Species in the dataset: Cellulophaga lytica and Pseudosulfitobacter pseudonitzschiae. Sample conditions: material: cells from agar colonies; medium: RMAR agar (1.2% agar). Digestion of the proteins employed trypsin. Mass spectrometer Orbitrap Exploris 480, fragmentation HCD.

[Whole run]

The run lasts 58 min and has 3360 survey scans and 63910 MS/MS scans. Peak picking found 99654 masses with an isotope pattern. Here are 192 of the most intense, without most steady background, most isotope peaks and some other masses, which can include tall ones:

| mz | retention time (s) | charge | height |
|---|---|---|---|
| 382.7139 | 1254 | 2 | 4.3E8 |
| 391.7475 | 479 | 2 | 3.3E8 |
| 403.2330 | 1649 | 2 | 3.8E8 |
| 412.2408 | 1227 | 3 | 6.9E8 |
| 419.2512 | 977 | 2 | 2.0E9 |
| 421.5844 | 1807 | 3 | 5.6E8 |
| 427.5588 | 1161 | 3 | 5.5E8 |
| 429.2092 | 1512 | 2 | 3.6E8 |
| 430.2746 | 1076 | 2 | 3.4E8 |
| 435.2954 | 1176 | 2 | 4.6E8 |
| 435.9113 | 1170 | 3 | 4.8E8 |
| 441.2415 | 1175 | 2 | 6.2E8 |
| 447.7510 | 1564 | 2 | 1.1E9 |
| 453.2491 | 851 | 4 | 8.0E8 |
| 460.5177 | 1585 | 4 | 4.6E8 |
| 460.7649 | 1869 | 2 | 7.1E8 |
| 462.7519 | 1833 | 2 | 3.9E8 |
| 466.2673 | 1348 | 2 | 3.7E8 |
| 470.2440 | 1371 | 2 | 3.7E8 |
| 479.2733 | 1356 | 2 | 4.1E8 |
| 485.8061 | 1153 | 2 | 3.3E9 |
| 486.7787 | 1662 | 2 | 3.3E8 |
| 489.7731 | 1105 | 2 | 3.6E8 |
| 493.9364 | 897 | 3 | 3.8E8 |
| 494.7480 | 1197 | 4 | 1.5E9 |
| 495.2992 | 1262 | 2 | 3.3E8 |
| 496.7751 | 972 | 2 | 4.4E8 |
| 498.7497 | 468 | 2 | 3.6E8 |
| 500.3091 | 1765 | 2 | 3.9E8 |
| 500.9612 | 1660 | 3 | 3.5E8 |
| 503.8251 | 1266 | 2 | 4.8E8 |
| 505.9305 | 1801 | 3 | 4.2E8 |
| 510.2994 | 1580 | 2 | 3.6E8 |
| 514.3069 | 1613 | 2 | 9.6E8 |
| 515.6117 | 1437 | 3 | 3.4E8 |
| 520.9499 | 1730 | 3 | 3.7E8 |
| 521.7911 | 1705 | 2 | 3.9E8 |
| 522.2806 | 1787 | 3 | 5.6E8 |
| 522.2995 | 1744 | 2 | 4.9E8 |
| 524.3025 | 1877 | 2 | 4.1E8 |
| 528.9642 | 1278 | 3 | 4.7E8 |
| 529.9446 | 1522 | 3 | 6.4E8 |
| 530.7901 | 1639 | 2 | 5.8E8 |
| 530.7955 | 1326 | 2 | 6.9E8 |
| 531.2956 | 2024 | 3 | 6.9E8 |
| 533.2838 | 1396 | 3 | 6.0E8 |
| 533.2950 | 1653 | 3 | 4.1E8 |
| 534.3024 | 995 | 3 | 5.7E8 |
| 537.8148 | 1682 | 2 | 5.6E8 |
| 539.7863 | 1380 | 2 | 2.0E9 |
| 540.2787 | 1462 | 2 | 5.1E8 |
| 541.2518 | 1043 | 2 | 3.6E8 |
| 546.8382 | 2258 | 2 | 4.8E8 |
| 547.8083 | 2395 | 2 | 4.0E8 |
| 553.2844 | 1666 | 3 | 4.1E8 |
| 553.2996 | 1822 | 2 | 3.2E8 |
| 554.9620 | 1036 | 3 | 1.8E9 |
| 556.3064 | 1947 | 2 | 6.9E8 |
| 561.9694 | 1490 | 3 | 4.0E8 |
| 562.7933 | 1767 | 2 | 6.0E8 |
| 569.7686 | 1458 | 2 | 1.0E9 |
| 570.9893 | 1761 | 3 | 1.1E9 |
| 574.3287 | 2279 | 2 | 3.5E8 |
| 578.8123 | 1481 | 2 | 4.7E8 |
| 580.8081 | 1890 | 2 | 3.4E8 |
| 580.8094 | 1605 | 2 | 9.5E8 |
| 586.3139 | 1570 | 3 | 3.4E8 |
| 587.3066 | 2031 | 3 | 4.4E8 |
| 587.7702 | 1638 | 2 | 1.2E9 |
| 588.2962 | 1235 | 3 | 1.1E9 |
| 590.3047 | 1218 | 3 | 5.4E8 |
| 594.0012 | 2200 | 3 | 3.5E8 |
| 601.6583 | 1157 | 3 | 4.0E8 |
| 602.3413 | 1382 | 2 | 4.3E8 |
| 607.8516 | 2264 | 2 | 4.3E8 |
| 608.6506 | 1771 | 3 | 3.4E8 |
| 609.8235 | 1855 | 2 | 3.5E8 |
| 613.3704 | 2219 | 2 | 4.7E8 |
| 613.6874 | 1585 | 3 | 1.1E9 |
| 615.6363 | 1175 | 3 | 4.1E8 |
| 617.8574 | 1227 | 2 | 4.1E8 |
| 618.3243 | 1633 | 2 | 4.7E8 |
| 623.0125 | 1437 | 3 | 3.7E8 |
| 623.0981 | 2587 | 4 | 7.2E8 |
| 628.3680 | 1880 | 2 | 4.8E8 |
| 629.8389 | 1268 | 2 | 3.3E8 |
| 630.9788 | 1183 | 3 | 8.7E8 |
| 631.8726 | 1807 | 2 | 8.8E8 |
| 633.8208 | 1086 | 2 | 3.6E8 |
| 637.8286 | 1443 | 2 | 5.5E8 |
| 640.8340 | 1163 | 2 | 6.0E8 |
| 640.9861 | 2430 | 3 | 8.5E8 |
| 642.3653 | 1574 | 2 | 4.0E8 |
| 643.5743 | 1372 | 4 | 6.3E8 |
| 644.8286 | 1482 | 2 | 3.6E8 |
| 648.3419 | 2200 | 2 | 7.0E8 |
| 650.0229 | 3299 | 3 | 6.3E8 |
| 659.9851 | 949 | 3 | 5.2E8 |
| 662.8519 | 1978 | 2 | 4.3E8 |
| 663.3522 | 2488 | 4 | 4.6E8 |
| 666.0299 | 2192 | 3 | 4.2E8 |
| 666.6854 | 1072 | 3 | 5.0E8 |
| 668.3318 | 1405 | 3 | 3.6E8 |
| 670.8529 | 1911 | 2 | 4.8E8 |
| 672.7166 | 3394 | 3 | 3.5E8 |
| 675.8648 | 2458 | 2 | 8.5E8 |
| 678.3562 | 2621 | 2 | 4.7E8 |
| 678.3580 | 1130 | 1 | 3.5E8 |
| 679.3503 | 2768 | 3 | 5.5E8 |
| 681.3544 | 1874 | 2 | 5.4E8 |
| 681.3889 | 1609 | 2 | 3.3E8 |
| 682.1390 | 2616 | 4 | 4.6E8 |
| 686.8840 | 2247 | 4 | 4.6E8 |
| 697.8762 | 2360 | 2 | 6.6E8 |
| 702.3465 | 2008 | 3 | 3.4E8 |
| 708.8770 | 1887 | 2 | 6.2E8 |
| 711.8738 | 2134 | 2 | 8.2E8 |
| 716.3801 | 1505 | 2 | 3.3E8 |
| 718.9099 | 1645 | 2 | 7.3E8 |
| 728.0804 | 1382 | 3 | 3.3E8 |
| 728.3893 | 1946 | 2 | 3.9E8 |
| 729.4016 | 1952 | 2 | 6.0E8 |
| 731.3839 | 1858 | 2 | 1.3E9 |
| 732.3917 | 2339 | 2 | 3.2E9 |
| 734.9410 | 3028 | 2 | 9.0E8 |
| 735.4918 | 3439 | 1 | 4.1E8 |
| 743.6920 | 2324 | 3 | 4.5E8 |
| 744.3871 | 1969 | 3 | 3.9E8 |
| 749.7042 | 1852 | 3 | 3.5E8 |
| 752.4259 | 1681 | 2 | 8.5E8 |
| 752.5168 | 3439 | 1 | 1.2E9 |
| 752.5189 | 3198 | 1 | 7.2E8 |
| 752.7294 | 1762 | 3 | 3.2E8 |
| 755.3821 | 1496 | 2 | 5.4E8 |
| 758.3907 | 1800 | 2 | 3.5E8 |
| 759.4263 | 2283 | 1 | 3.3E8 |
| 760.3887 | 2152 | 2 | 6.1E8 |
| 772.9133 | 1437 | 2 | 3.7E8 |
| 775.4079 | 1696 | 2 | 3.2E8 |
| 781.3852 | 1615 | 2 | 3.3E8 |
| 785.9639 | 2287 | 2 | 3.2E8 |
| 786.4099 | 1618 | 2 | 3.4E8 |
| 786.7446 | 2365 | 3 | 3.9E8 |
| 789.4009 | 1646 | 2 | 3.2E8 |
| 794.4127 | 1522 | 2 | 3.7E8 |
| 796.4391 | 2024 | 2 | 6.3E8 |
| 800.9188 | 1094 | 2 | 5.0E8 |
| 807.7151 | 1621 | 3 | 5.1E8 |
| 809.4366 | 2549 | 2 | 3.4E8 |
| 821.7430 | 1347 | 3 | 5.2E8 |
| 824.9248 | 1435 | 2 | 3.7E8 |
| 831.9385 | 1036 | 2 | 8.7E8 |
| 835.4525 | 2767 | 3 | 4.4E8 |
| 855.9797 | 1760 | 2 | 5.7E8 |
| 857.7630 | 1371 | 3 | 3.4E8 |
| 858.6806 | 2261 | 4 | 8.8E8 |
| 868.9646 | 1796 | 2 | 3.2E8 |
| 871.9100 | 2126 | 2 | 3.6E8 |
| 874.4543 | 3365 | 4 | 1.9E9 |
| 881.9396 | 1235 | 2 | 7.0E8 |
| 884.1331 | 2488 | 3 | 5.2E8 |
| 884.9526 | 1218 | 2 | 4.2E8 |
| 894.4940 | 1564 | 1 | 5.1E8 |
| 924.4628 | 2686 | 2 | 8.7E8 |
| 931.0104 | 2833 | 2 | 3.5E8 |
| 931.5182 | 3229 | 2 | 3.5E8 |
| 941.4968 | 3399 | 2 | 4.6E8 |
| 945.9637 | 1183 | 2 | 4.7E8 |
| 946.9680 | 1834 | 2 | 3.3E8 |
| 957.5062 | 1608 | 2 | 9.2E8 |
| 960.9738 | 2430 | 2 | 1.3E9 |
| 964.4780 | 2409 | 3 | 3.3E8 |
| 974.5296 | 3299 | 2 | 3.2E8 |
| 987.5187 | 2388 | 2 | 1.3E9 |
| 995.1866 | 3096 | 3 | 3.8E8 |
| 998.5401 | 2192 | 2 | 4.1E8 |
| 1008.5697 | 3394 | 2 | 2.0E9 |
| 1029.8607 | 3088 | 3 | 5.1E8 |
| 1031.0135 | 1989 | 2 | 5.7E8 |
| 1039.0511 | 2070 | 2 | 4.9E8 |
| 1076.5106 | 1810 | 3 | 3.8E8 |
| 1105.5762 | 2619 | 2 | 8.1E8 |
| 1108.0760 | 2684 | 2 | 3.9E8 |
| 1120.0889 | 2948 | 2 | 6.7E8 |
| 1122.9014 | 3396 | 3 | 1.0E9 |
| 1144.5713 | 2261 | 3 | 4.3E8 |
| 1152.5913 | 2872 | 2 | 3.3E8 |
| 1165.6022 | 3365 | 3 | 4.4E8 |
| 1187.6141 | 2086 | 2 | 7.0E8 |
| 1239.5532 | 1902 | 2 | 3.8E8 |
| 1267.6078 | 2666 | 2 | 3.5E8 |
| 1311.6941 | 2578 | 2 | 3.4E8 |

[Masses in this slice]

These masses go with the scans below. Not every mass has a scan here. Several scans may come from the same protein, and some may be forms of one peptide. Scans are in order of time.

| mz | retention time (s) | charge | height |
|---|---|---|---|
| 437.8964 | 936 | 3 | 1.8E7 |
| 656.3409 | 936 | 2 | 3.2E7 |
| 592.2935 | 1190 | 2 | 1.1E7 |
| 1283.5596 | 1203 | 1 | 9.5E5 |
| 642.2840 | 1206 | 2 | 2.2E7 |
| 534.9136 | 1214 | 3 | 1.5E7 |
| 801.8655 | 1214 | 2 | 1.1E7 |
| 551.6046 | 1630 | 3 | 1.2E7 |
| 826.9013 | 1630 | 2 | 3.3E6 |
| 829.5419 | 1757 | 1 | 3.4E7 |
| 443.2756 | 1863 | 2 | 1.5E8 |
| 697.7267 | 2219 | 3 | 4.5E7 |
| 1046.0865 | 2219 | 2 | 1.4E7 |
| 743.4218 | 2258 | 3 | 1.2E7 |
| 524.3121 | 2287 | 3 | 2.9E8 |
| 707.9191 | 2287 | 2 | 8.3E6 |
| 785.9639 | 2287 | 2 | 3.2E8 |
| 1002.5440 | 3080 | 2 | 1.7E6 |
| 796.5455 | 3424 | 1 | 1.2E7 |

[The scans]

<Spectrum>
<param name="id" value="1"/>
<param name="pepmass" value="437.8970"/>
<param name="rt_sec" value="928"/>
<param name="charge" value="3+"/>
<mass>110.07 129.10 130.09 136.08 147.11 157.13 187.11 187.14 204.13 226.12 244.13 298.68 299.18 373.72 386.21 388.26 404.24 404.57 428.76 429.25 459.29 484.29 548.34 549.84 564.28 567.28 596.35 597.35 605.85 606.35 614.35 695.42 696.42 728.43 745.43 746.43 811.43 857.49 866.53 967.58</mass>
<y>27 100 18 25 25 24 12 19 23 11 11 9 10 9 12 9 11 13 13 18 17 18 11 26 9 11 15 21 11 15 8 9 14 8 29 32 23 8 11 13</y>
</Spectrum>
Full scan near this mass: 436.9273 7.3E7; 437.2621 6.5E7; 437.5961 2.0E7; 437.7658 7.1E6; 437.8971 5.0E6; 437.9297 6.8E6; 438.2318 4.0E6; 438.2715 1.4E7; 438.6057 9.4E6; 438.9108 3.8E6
Peaks accounted for:
* 147.11 = y1
* 811.43 = y8
* 564.28 = y12++
* 129.10 = y1-H2O
* 130.09 = y1-NH3
* 157.13 = a2
* 136.08 = Y immonium
Call: ALGGAMGGYTTGKK [0.60]
Protein: 2-amino-3-ketobutyrate coenzyme A ligase (kbl, F0RGP3), if the peptide is right
Probably mixed in: VDKTGIVHAAIGK/3 at m/z 436.93, with y2 204.13, y4 388.26, y5 459.29, y6 596.35, y7 695.42

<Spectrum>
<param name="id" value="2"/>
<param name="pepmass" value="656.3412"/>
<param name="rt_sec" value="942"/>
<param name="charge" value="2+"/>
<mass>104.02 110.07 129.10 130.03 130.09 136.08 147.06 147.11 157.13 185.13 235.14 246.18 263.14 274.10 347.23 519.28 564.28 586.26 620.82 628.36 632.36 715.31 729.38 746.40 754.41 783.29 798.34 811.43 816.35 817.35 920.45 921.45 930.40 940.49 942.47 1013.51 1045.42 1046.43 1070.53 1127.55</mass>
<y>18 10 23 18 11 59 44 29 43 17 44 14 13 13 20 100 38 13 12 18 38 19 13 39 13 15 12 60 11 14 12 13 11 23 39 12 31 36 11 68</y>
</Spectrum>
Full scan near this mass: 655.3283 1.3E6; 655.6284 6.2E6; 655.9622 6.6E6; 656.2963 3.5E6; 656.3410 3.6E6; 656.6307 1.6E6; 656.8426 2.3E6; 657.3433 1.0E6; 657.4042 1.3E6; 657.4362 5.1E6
Peaks accounted for:
* 147.11 = y1
* 754.41 = y7
* 811.43 = y8
* 942.47 = y9
* 1013.51 = y10
* 1070.53 = y11
* 1127.55 = y12
* 564.28 = y12++
* 620.82 = y13++
* 185.13 = b2
* 129.10 = y1-H2O
* 130.09 = y1-NH3
* 157.13 = a2
* 136.08 = Y immonium
Call: ALGGAMGGYTTGKK [0.99]
Protein: 2-amino-3-ketobutyrate coenzyme A ligase (kbl, F0RGP3)

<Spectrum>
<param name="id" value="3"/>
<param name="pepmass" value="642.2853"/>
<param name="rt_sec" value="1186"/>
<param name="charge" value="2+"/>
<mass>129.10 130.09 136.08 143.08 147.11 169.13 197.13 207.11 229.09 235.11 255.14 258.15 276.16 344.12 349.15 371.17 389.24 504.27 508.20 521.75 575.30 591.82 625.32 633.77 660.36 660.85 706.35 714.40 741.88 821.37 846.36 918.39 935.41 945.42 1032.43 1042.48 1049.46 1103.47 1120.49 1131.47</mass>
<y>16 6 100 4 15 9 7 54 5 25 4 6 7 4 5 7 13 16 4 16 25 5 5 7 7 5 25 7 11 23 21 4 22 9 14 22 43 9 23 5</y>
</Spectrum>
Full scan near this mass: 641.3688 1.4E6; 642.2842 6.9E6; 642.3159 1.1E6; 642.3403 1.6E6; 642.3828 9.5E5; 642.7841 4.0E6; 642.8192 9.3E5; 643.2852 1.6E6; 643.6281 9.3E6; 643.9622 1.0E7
Peaks accounted for:
* 147.11 = y1
* 276.16 = y2
* 389.24 = y3
* 504.27 = y4
* 575.30 = y5
* 706.35 = y6
* 821.37 = y7
* 935.41 = y8
* 1049.46 = y9
* 1120.49 = y10
* 235.11 = b2
* 349.15 = b3
* 129.10 = y1-H2O
* 130.09 = y1-NH3
* 258.15 = y2-H2O
* 918.39 = y8-NH3
* 1032.43 = y9-NH3
* 1103.47 = y10-NH3
* 207.11 = a2
* 633.77 = precursor-NH3++
* 229.09 = int(NN)
* 344.12 = int(NND)
* 136.08 = Y immonium
Call: YANNDMADLEK [0.99]
Protein: 2-amino-3-ketobutyrate coenzyme A ligase (kbl, F0RGP3)

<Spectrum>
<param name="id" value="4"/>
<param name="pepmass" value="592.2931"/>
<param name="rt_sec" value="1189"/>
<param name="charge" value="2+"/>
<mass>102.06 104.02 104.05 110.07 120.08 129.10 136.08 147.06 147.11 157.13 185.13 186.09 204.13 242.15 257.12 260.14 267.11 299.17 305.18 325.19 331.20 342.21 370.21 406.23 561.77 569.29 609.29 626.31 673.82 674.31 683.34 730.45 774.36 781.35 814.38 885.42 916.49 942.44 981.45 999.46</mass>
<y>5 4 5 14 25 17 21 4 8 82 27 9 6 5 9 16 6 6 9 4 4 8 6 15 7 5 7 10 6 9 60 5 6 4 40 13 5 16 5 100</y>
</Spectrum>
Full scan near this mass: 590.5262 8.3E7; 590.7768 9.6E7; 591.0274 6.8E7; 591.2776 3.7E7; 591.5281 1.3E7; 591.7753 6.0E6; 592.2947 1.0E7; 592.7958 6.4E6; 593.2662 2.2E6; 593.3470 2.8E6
Relative to scan 2, the neutral mass is about 128.10 Da lighter. Shared peaks include that scan's b2 and y1. Moved by the same mass: that scan's y7 to 626.31 (y6 here), y8 to 683.34 (y7 here), y9 to 814.38 (y8 here), y10 to 885.42 (y9 here), y11 to 942.44 (y10 here).
Peaks accounted for:
* 147.11 = y1
* 204.13 = y2
* 305.18 = y3
* 406.23 = y4
* 569.29 = y5
* 626.31 = y6
* 683.34 = y7
* 814.38 = y8
* 885.42 = y9
* 942.44 = y10
* 999.46 = y11
* 185.13 = b2
* 242.15 = b3
* 299.17 = b4
* 370.21 = b5
* 129.10 = y1-H2O
* 609.29 = y6-NH3
* 981.45 = y11-H2O
* 157.13 = a2
* 342.21 = a5
* 186.09 = int(GGA)
* 104.05 = M immonium
* 136.08 = Y immonium
Call: ALGGAMGGYTTGK [0.99]
Protein: 2-amino-3-ketobutyrate coenzyme A ligase (kbl, F0RGP3)

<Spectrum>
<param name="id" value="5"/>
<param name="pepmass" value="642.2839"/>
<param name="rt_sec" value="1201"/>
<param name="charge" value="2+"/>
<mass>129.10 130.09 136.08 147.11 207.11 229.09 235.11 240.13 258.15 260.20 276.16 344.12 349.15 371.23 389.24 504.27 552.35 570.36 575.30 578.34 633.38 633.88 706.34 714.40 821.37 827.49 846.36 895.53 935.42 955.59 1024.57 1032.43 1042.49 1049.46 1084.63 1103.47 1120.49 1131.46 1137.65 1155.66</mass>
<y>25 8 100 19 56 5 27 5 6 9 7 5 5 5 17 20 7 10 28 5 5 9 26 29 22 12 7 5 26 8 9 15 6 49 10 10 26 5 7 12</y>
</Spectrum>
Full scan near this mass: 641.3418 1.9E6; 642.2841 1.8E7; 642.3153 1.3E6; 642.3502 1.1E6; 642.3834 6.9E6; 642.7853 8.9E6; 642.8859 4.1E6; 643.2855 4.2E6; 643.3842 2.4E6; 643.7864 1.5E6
Same precursor as scan 3 and at about the same time. The peaks in common include scan 3's y3, y4, y5, y6, y7, y8, y9 and y10.
Peaks accounted for:
* 147.11 = y1
* 276.16 = y2
* 389.24 = y3
* 504.27 = y4
* 575.30 = y5
* 706.34 = y6
* 821.37 = y7
* 935.42 = y8
* 1049.46 = y9
* 1120.49 = y10
* 235.11 = b2
* 349.15 = b3
* 129.10 = y1-H2O
* 130.09 = y1-NH3
* 258.15 = y2-H2O
* 371.23 = y3-H2O
* 1032.43 = y9-NH3
* 1103.47 = y10-NH3
* 207.11 = a2
* 229.09 = int(NN)
* 344.12 = int(NND)
* 136.08 = Y immonium
Call: YANNDMADLEK [0.99]
Protein: 2-amino-3-ketobutyrate coenzyme A ligase (kbl, F0RGP3)
Probably mixed in: KAEKLPLDELK/2 at m/z 642.38, with y2 260.20, b5 570.36, y6 714.40, y7 827.49, b8 895.53, y8 955.59, b9 1024.57, y9 1084.63, b10 1137.65, y10 1155.66

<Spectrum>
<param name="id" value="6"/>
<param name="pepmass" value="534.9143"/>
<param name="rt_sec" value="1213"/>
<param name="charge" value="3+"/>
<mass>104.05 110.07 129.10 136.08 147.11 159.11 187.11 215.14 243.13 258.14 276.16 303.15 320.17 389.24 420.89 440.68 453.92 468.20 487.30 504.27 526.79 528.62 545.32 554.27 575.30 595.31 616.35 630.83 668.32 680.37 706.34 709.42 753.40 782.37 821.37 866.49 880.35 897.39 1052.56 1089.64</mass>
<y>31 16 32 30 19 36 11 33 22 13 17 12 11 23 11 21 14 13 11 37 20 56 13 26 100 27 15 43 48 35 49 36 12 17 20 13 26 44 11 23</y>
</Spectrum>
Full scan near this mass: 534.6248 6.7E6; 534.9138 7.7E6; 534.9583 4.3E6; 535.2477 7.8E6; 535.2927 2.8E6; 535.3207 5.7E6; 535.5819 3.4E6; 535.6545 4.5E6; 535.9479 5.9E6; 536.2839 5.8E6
Compared with scan 3, the neutral mass is about 319.17 Da heavier. The peaks in common include scan 3's y1, y2, y3, y4, y5, y6 and y7. Shifted by that mass: that scan's b2 to 554.27 (b4 here), b3 to 668.32 (b5 here).
Peaks accounted for:
* 147.11 = y1
* 276.16 = y2
* 389.24 = y3
* 504.27 = y4
* 575.30 = y5
* 706.34 = y6
* 821.37 = y7
* 320.17 = b2
* 554.27 = b4
* 668.32 = b5
* 897.39 = b7
* 129.10 = y1-H2O
* 258.14 = y2-H2O
* 303.15 = b2-NH3
* 880.35 = b7-NH3
* 440.68 = b7-NH3++
* 104.05 = M immonium
* 136.08 = Y immonium
Call: YRYANNDMADLEK [0.99]
Protein: 2-amino-3-ketobutyrate coenzyme A ligase (kbl, F0RGP3)
Probably mixed in: ELVAHWLHEKSPR/3 at m/z 534.62, with b2 243.13, y5 616.35, y6 753.40, y7 866.49, y8 1052.56

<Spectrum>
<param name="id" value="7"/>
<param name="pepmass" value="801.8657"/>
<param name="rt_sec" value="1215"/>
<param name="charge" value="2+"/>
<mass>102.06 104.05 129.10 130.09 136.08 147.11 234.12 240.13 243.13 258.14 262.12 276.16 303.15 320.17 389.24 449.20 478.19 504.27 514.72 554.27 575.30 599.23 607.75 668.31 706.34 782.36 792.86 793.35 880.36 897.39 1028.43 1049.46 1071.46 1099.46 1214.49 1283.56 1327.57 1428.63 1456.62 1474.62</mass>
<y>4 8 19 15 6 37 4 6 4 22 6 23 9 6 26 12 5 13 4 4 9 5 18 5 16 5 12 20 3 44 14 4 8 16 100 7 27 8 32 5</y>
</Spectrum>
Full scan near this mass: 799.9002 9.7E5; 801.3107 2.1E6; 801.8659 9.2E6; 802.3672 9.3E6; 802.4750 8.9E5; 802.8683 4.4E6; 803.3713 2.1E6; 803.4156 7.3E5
Same neutral mass as scan 6, in a different charge state and at about the same time. Recurring here: that scan's b5, b7, y1, y2, y3, y4, y5 and y6.
Peaks accounted for:
* 147.11 = y1
* 276.16 = y2
* 389.24 = y3
* 504.27 = y4
* 575.30 = y5
* 706.34 = y6
* 1049.46 = y9
* 1283.56 = y11
* 320.17 = b2
* 554.27 = b4
* 668.31 = b5
* 782.36 = b6
* 897.39 = b7
* 449.20 = b7++
* 1028.43 = b8
* 514.72 = b8++
* 1099.46 = b9
* 1214.49 = b10
* 607.75 = b10++
* 1327.57 = b11
* 1456.62 = b12
* 129.10 = y1-H2O
* 130.09 = y1-NH3
* 258.14 = y2-H2O
* 303.15 = b2-NH3
* 880.36 = b7-NH3
* 599.23 = b10-NH3++
* 1428.63 = a12
* 792.86 = precursor-H2O++
* 793.35 = precursor-NH3++
* 243.13 = int(LE)
* 102.06 = E immonium
* 104.05 = M immonium
* 136.08 = Y immonium
Call: YRYANNDMADLEK [0.99]
Protein: 2-amino-3-ketobutyrate coenzyme A ligase (kbl, F0RGP3)

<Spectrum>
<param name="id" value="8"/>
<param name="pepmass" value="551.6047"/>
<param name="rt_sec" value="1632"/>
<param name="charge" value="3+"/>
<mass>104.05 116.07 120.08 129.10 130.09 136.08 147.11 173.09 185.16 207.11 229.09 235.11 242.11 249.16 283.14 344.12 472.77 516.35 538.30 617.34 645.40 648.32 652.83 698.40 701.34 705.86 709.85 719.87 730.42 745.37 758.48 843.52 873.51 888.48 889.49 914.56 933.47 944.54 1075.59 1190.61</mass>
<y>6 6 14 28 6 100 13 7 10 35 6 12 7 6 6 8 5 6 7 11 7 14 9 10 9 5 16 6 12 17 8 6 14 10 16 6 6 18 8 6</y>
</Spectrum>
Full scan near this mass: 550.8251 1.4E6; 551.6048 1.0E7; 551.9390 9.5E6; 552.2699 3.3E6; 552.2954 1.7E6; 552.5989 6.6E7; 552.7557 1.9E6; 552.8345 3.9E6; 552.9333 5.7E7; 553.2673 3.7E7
Against scan 3, this peptide measures about 369.24 Da heavier. Shared peaks include that scan's b2 and y1. Shifted by that mass: scan 3's y2 to 645.40 (y5 here), y3 to 758.48 (y6 here), y4 to 873.51 (y7 here), y5 to 944.54 (y8 here), y6 to 1075.59 (y9 here).
Peaks accounted for:
* 147.11 = y1
* 516.35 = y4
* 645.40 = y5
* 758.48 = y6
* 873.51 = y7
* 944.54 = y8
* 472.77 = y8++
* 1075.59 = y9
* 538.30 = y9++
* 1190.61 = y10
* 652.83 = y11++
* 709.85 = y12++
* 745.37 = y13++
* 235.11 = b2
* 129.10 = y1-H2O
* 130.09 = y1-NH3
* 701.34 = y12-NH3++
* 207.11 = a2
* 229.09 = int(NN)
* 344.12 = int(NND)
* 104.05 = M immonium
* 136.08 = Y immonium
Call: YANNDMADLEKQLK [0.99]
Protein: 2-amino-3-ketobutyrate coenzyme A ligase (kbl, F0RGP3)

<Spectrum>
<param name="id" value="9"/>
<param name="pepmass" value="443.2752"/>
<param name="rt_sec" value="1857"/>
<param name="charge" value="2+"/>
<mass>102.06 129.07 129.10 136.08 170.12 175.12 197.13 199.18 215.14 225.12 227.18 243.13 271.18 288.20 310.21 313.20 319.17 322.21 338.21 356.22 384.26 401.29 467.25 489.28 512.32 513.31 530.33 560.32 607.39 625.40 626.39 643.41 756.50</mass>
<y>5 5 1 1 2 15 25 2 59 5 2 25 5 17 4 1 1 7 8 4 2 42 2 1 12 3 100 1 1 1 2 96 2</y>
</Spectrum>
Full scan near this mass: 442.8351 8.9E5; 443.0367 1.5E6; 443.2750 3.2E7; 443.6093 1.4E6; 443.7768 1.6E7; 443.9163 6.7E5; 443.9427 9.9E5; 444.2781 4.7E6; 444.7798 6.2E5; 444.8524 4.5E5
Peaks accounted for:
* 175.12 = y1
* 288.20 = y2
* 401.29 = y3
* 530.33 = y4
* 643.41 = y5
* 322.21 = y5++
* 756.50 = y6
* 243.13 = b2
* 356.22 = b3
* 271.18 = y2-NH3
* 384.26 = y3-NH3
* 512.32 = y4-H2O
* 625.40 = y5-H2O
* 626.39 = y5-NH3
* 313.20 = y5-H2O++
* 225.12 = b2-H2O
* 338.21 = b3-H2O
* 467.25 = b4-H2O
* 102.06 = a1
* 215.14 = a2
* 199.18 = int(II-CO)
* 227.18 = int(II)
Call: EIIEILR [0.99]
Protein: 2-amino-3-ketobutyrate coenzyme A ligase (kbl, F0RGP3)

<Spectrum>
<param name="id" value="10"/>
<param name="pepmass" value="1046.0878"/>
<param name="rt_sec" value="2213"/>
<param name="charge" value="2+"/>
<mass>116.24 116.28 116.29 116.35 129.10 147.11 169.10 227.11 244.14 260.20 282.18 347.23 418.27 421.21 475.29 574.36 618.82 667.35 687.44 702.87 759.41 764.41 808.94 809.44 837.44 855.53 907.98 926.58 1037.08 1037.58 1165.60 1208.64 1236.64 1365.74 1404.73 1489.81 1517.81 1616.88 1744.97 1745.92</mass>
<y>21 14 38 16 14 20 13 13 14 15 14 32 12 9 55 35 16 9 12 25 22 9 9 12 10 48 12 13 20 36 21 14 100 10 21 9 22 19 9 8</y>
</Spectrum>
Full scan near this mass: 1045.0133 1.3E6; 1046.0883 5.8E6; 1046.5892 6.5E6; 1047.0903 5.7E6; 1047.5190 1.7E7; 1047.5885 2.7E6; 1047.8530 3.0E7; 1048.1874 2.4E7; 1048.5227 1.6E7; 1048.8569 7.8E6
Peaks accounted for:
* 147.11 = y1
* 260.20 = y2
* 347.23 = y3
* 418.27 = y4
* 475.29 = y5
* 574.36 = y6
* 687.44 = y7
* 855.53 = y9
* 244.14 = b2
* 764.41 = b6
* 1165.60 = b10
* 1236.64 = b11
* 618.82 = b11++
* 667.35 = b12++
* 1404.73 = b13
* 702.87 = b13++
* 1517.81 = b14
* 759.41 = b14++
* 1616.88 = b15
* 808.94 = b15++
* 837.44 = b16++
* 129.10 = y1-H2O
* 227.11 = b2-NH3
* 907.98 = b18-NH3++
* 1208.64 = a11
* 1489.81 = a14
* 1037.08 = precursor-H2O++
* 1037.58 = precursor-NH3++
* 169.10 = int(AP)
* 282.18 = int(LAP)
* 809.44 = b15++ 13C
Call: SRPYLFSNSLAPAIVGASIK [0.99]
Protein: 2-amino-3-ketobutyrate coenzyme A ligase (kbl, F0RGP3)

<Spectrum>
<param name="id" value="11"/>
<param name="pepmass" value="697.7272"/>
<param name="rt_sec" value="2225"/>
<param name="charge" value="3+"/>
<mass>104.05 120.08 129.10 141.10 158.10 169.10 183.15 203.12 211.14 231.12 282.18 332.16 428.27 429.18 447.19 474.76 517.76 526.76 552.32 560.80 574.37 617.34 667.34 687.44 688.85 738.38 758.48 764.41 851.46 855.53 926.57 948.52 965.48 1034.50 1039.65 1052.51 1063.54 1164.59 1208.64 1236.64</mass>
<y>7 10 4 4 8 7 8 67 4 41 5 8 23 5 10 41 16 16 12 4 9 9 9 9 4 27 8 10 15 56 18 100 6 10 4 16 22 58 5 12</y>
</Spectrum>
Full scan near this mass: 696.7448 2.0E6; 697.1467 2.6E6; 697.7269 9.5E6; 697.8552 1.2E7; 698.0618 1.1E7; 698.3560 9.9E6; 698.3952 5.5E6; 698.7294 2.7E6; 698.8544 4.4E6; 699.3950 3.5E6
The same neutral mass as scan 10, at another charge and at about the same time. Shared peaks include that scan's b6, b11, y7 and y9.
Peaks accounted for:
* 687.44 = y7
* 758.48 = y8
* 855.53 = y9
* 428.27 = y9++
* 926.57 = y10
* 1039.65 = y11
* 617.34 = b5
* 764.41 = b6
* 965.48 = b8
* 1052.51 = b9
* 526.76 = b9++
* 1236.64 = b11
* 129.10 = y1-H2O
* 1034.50 = b9-H2O
* 517.76 = b9-H2O++
* 1208.64 = a11
* 282.18 = int(LAP)
* 120.08 = F immonium
Call: SRPYLFSNSLAPAIVGASIK [0.99]
Protein: 2-amino-3-ketobutyrate coenzyme A ligase (kbl, F0RGP3)
Probably mixed in: MVTDPIADYLTR/2 at m/z 697.85, with b2 231.12, b3 332.16, b4 447.19, y4 552.32, y5 667.34, y6 738.38, y7 851.46, y8 948.52, y9 1063.54, y10 1164.59

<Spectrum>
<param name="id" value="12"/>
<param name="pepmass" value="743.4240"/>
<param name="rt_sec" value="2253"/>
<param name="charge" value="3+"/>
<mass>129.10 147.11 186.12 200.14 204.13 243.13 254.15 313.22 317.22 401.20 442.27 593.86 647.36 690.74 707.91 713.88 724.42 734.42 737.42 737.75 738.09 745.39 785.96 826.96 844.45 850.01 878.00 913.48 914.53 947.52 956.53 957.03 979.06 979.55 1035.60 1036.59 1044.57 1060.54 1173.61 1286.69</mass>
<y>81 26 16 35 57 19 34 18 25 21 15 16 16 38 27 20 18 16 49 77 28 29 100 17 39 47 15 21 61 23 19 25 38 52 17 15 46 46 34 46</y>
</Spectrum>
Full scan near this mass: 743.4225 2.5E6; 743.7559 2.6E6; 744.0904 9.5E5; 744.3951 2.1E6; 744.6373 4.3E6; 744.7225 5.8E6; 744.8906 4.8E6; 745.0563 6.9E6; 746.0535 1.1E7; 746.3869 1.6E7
Peaks accounted for:
* 147.11 = y1
* 204.13 = y2
* 317.22 = y3
* 593.86 = y11++
* 707.91 = y13++
* 785.96 = y15++
* 850.01 = y16++
* 914.53 = y17++
* 979.06 = y18++
* 1035.60 = y19++
* 690.74 = y19+++
* 724.42 = y20+++
* 401.20 = b4
* 713.88 = b13++
* 826.96 = b15++
* 956.53 = b18++
* 129.10 = y1-H2O
* 186.12 = y2-H2O
* 254.15 = b3-H2O
* 647.36 = b12-H2O++
* 947.52 = b18-H2O++
* 737.42 = precursor-H2O+++
* 737.75 = precursor-NH3+++
* 243.13 = int(LE)
* 957.03 = b18++ 13C
* 979.55 = y18++ 13C
Call: GTLEEKGVLDRIDIITGTLGK [0.99]
Protein: 2-amino-3-ketobutyrate coenzyme A ligase (kbl, F0RGP3)

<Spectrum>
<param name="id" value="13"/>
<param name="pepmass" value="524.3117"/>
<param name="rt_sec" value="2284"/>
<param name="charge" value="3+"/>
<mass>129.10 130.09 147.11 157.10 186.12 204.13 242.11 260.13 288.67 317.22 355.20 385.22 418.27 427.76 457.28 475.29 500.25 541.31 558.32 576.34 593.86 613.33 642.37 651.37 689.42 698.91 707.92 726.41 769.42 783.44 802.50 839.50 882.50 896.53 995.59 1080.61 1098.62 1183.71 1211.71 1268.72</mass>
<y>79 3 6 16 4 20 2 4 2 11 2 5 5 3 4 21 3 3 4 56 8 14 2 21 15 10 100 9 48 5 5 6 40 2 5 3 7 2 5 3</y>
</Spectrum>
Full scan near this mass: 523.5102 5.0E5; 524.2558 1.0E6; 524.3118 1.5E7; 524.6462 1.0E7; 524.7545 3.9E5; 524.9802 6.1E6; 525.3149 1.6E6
Against scan 12, this peptide measures about 657.34 Da lighter. Recurring here: scan 12's y1, y2, y3, y11++ and y13++. Shifted by that mass, divided by the ion's charge: that scan's b13++ to 385.22 (b7++ here).
Peaks accounted for:
* 147.11 = y1
* 204.13 = y2
* 317.22 = y3
* 418.27 = y4
* 475.29 = y5
* 576.34 = y6
* 288.67 = y6++
* 689.42 = y7
* 802.50 = y8
* 593.86 = y11++
* 651.37 = y12++
* 707.92 = y13++
* 157.10 = b2
* 541.31 = b5
* 769.42 = b7
* 385.22 = b7++
* 882.50 = b8
* 995.59 = b9
* 130.09 = y1-NH3
* 186.12 = y2-H2O
* 457.28 = y5-H2O
* 558.32 = y6-H2O
* 642.37 = y12-H2O++
* 698.91 = y13-H2O++
* 129.10 = a2
* 242.11 = int(TGT-H2O)
* 260.13 = int(TGT)
* 500.25 = int(DRID)
Call: GVLDRIDIITGTLGK [0.99]
Protein: 2-amino-3-ketobutyrate coenzyme A ligase (kbl, F0RGP3)

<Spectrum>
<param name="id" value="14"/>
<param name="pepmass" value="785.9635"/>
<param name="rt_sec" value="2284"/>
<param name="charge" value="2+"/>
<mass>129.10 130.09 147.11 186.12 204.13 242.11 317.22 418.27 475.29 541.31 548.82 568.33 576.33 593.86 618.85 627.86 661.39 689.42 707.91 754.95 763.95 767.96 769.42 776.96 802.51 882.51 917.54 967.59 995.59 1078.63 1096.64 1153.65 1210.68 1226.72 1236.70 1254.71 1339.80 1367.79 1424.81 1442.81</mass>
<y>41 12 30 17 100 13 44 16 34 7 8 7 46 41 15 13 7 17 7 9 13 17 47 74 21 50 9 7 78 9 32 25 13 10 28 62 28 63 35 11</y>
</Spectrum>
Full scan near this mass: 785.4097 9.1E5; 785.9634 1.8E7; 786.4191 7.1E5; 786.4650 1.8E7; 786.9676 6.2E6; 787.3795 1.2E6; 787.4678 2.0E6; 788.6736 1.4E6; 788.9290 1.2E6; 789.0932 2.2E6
The same neutral mass as scan 13, in a different charge state and at about the same time. Shared peaks include that scan's y3, y4, y5, y6, y7, y8, y11++ and y13++.
Peaks accounted for:
* 147.11 = y1
* 204.13 = y2
* 317.22 = y3
* 418.27 = y4
* 475.29 = y5
* 576.33 = y6
* 689.42 = y7
* 802.51 = y8
* 917.54 = y9
* 593.86 = y11++
* 707.91 = y13++
* 541.31 = b5
* 769.42 = b7
* 882.51 = b8
* 995.59 = b9
* 1096.64 = b10
* 548.82 = b10++
* 1153.65 = b11
* 1254.71 = b12
* 627.86 = b12++
* 1367.79 = b13
* 1424.81 = b14
* 130.09 = y1-NH3
* 186.12 = y2-H2O
* 1078.63 = b10-H2O
* 568.33 = b11-H2O++
* 1236.70 = b12-H2O
* 618.85 = b12-H2O++
* 129.10 = a2
* 967.59 = a9
* 1226.72 = a12
* 1339.80 = a13
* 776.96 = precursor-H2O++
Call: GVLDRIDIITGTLGK [0.99]
Protein: 2-amino-3-ketobutyrate coenzyme A ligase (kbl, F0RGP3)

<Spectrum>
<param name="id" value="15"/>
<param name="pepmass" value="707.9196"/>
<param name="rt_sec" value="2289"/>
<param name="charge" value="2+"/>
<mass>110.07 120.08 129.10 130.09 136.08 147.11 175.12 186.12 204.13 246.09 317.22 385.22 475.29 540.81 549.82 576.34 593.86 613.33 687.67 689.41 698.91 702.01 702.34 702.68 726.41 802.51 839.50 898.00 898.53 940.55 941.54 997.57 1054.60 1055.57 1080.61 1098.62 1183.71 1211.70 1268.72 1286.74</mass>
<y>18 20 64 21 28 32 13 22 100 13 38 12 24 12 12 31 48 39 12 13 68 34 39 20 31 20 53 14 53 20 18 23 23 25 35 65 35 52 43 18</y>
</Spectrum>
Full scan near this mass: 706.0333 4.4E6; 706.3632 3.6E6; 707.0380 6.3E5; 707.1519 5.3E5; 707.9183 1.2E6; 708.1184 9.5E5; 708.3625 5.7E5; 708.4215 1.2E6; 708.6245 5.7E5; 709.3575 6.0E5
Compared with scan 14, this peptide measures about 156.09 Da lighter. The two peak together, so the shorter may have broken off the longer in the ion source. Recurring here: that scan's y1, y2, y3, y5, y6, y8 and y11++. Moved by the same mass: scan 14's b5 to 385.22 (b3 here), b7 to 613.33 (b5 here), b8 to 726.41 (b6 here), b9 to 839.50 (b7 here), b10 to 940.55 (b8 here).
Peaks accounted for:
* 147.11 = y1
* 204.13 = y2
* 317.22 = y3
* 475.29 = y5
* 576.34 = y6
* 802.51 = y8
* 593.86 = y11++
* 385.22 = b3
* 613.33 = b5
* 726.41 = b6
* 839.50 = b7
* 940.55 = b8
* 997.57 = b9
* 1098.62 = b10
* 549.82 = b10++
* 1211.70 = b11
* 1268.72 = b12
* 129.10 = y1-H2O
* 130.09 = y1-NH3
* 186.12 = y2-H2O
* 1080.61 = b10-H2O
* 540.81 = b10-H2O++
* 1183.71 = a11
* 698.91 = precursor-H2O++
Call: LDRIDIITGTLGK [0.99]
Protein: 2-amino-3-ketobutyrate coenzyme A ligase (kbl, F0RGP3)

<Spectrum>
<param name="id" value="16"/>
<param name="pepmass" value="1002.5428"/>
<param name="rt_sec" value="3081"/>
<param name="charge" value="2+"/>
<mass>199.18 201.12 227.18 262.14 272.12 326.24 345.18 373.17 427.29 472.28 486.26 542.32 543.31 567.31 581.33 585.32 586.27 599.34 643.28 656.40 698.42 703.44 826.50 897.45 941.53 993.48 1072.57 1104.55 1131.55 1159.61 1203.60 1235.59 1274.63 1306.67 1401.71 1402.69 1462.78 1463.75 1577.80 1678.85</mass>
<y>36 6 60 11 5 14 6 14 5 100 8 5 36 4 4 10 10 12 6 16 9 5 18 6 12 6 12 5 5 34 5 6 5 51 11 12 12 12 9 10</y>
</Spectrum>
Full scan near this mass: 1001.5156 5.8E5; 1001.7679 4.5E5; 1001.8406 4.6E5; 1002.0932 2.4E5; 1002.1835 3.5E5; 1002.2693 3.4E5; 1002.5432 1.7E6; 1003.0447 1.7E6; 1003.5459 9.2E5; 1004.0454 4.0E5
Peaks accounted for:
* 262.14 = y2
* 472.28 = y4
* 543.31 = y5
* 656.40 = y6
* 826.50 = y8
* 941.53 = y9
* 1072.57 = y10
* 1159.61 = y11
* 1306.67 = y12
* 1462.78 = y14
* 1577.80 = y15
* 1678.85 = y16
* 227.18 = b2
* 326.24 = b3
* 427.29 = b4
* 542.32 = b5
* 599.34 = b6
* 698.42 = b7
* 1235.59 = b12
* 581.33 = b6-H2O
* 199.18 = a2
* 201.12 = int(VT)
* 272.12 = int(DGV)
* 373.17 = int(VTDG)
Call: IIVTDGVFSMDGLLAPLDK [0.99]
Protein: 2-amino-3-ketobutyrate coenzyme A ligase (kbl, F0RGP3)

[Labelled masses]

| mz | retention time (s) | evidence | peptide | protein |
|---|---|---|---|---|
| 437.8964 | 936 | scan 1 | ALGGAMGGYTTGKK (uncertain) | kbl, if the peptide is right |
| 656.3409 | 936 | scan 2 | ALGGAMGGYTTGKK | kbl |
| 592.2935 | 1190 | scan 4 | ALGGAMGGYTTGK | kbl |
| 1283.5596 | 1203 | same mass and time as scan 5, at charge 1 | YANNDMADLEK | kbl |
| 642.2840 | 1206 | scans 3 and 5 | YANNDMADLEK | kbl |
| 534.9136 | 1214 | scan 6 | YRYANNDMADLEK | kbl |
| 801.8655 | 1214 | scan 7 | YRYANNDMADLEK | kbl |
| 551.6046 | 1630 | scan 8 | YANNDMADLEKQLK | kbl |
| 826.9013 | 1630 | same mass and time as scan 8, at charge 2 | YANNDMADLEKQLK | kbl |
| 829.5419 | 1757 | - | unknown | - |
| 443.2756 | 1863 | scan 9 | EIIEILR | kbl |
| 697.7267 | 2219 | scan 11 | SRPYLFSNSLAPAIVGASIK | kbl |
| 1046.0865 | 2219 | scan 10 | SRPYLFSNSLAPAIVGASIK | kbl |
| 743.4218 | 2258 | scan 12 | GTLEEKGVLDRIDIITGTLGK | kbl |
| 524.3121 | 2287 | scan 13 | GVLDRIDIITGTLGK | kbl |
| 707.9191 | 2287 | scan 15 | LDRIDIITGTLGK | kbl |
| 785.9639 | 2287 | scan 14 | GVLDRIDIITGTLGK | kbl |
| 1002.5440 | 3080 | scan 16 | IIVTDGVFSMDGLLAPLDK | kbl |
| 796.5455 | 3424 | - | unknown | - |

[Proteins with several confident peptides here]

- Scans 2, 3, 4, 5, 6, 7, 8, 9, 10, 11, 12, 13, 14, 15 and 16: 11 peptides of 2-amino-3-ketobutyrate coenzyme A ligase (kbl, F0RGP3). These scans cover residues 151-166, 177-195, 224-265 and 268-287 of its 397 residues. Scan 1 may belong here too.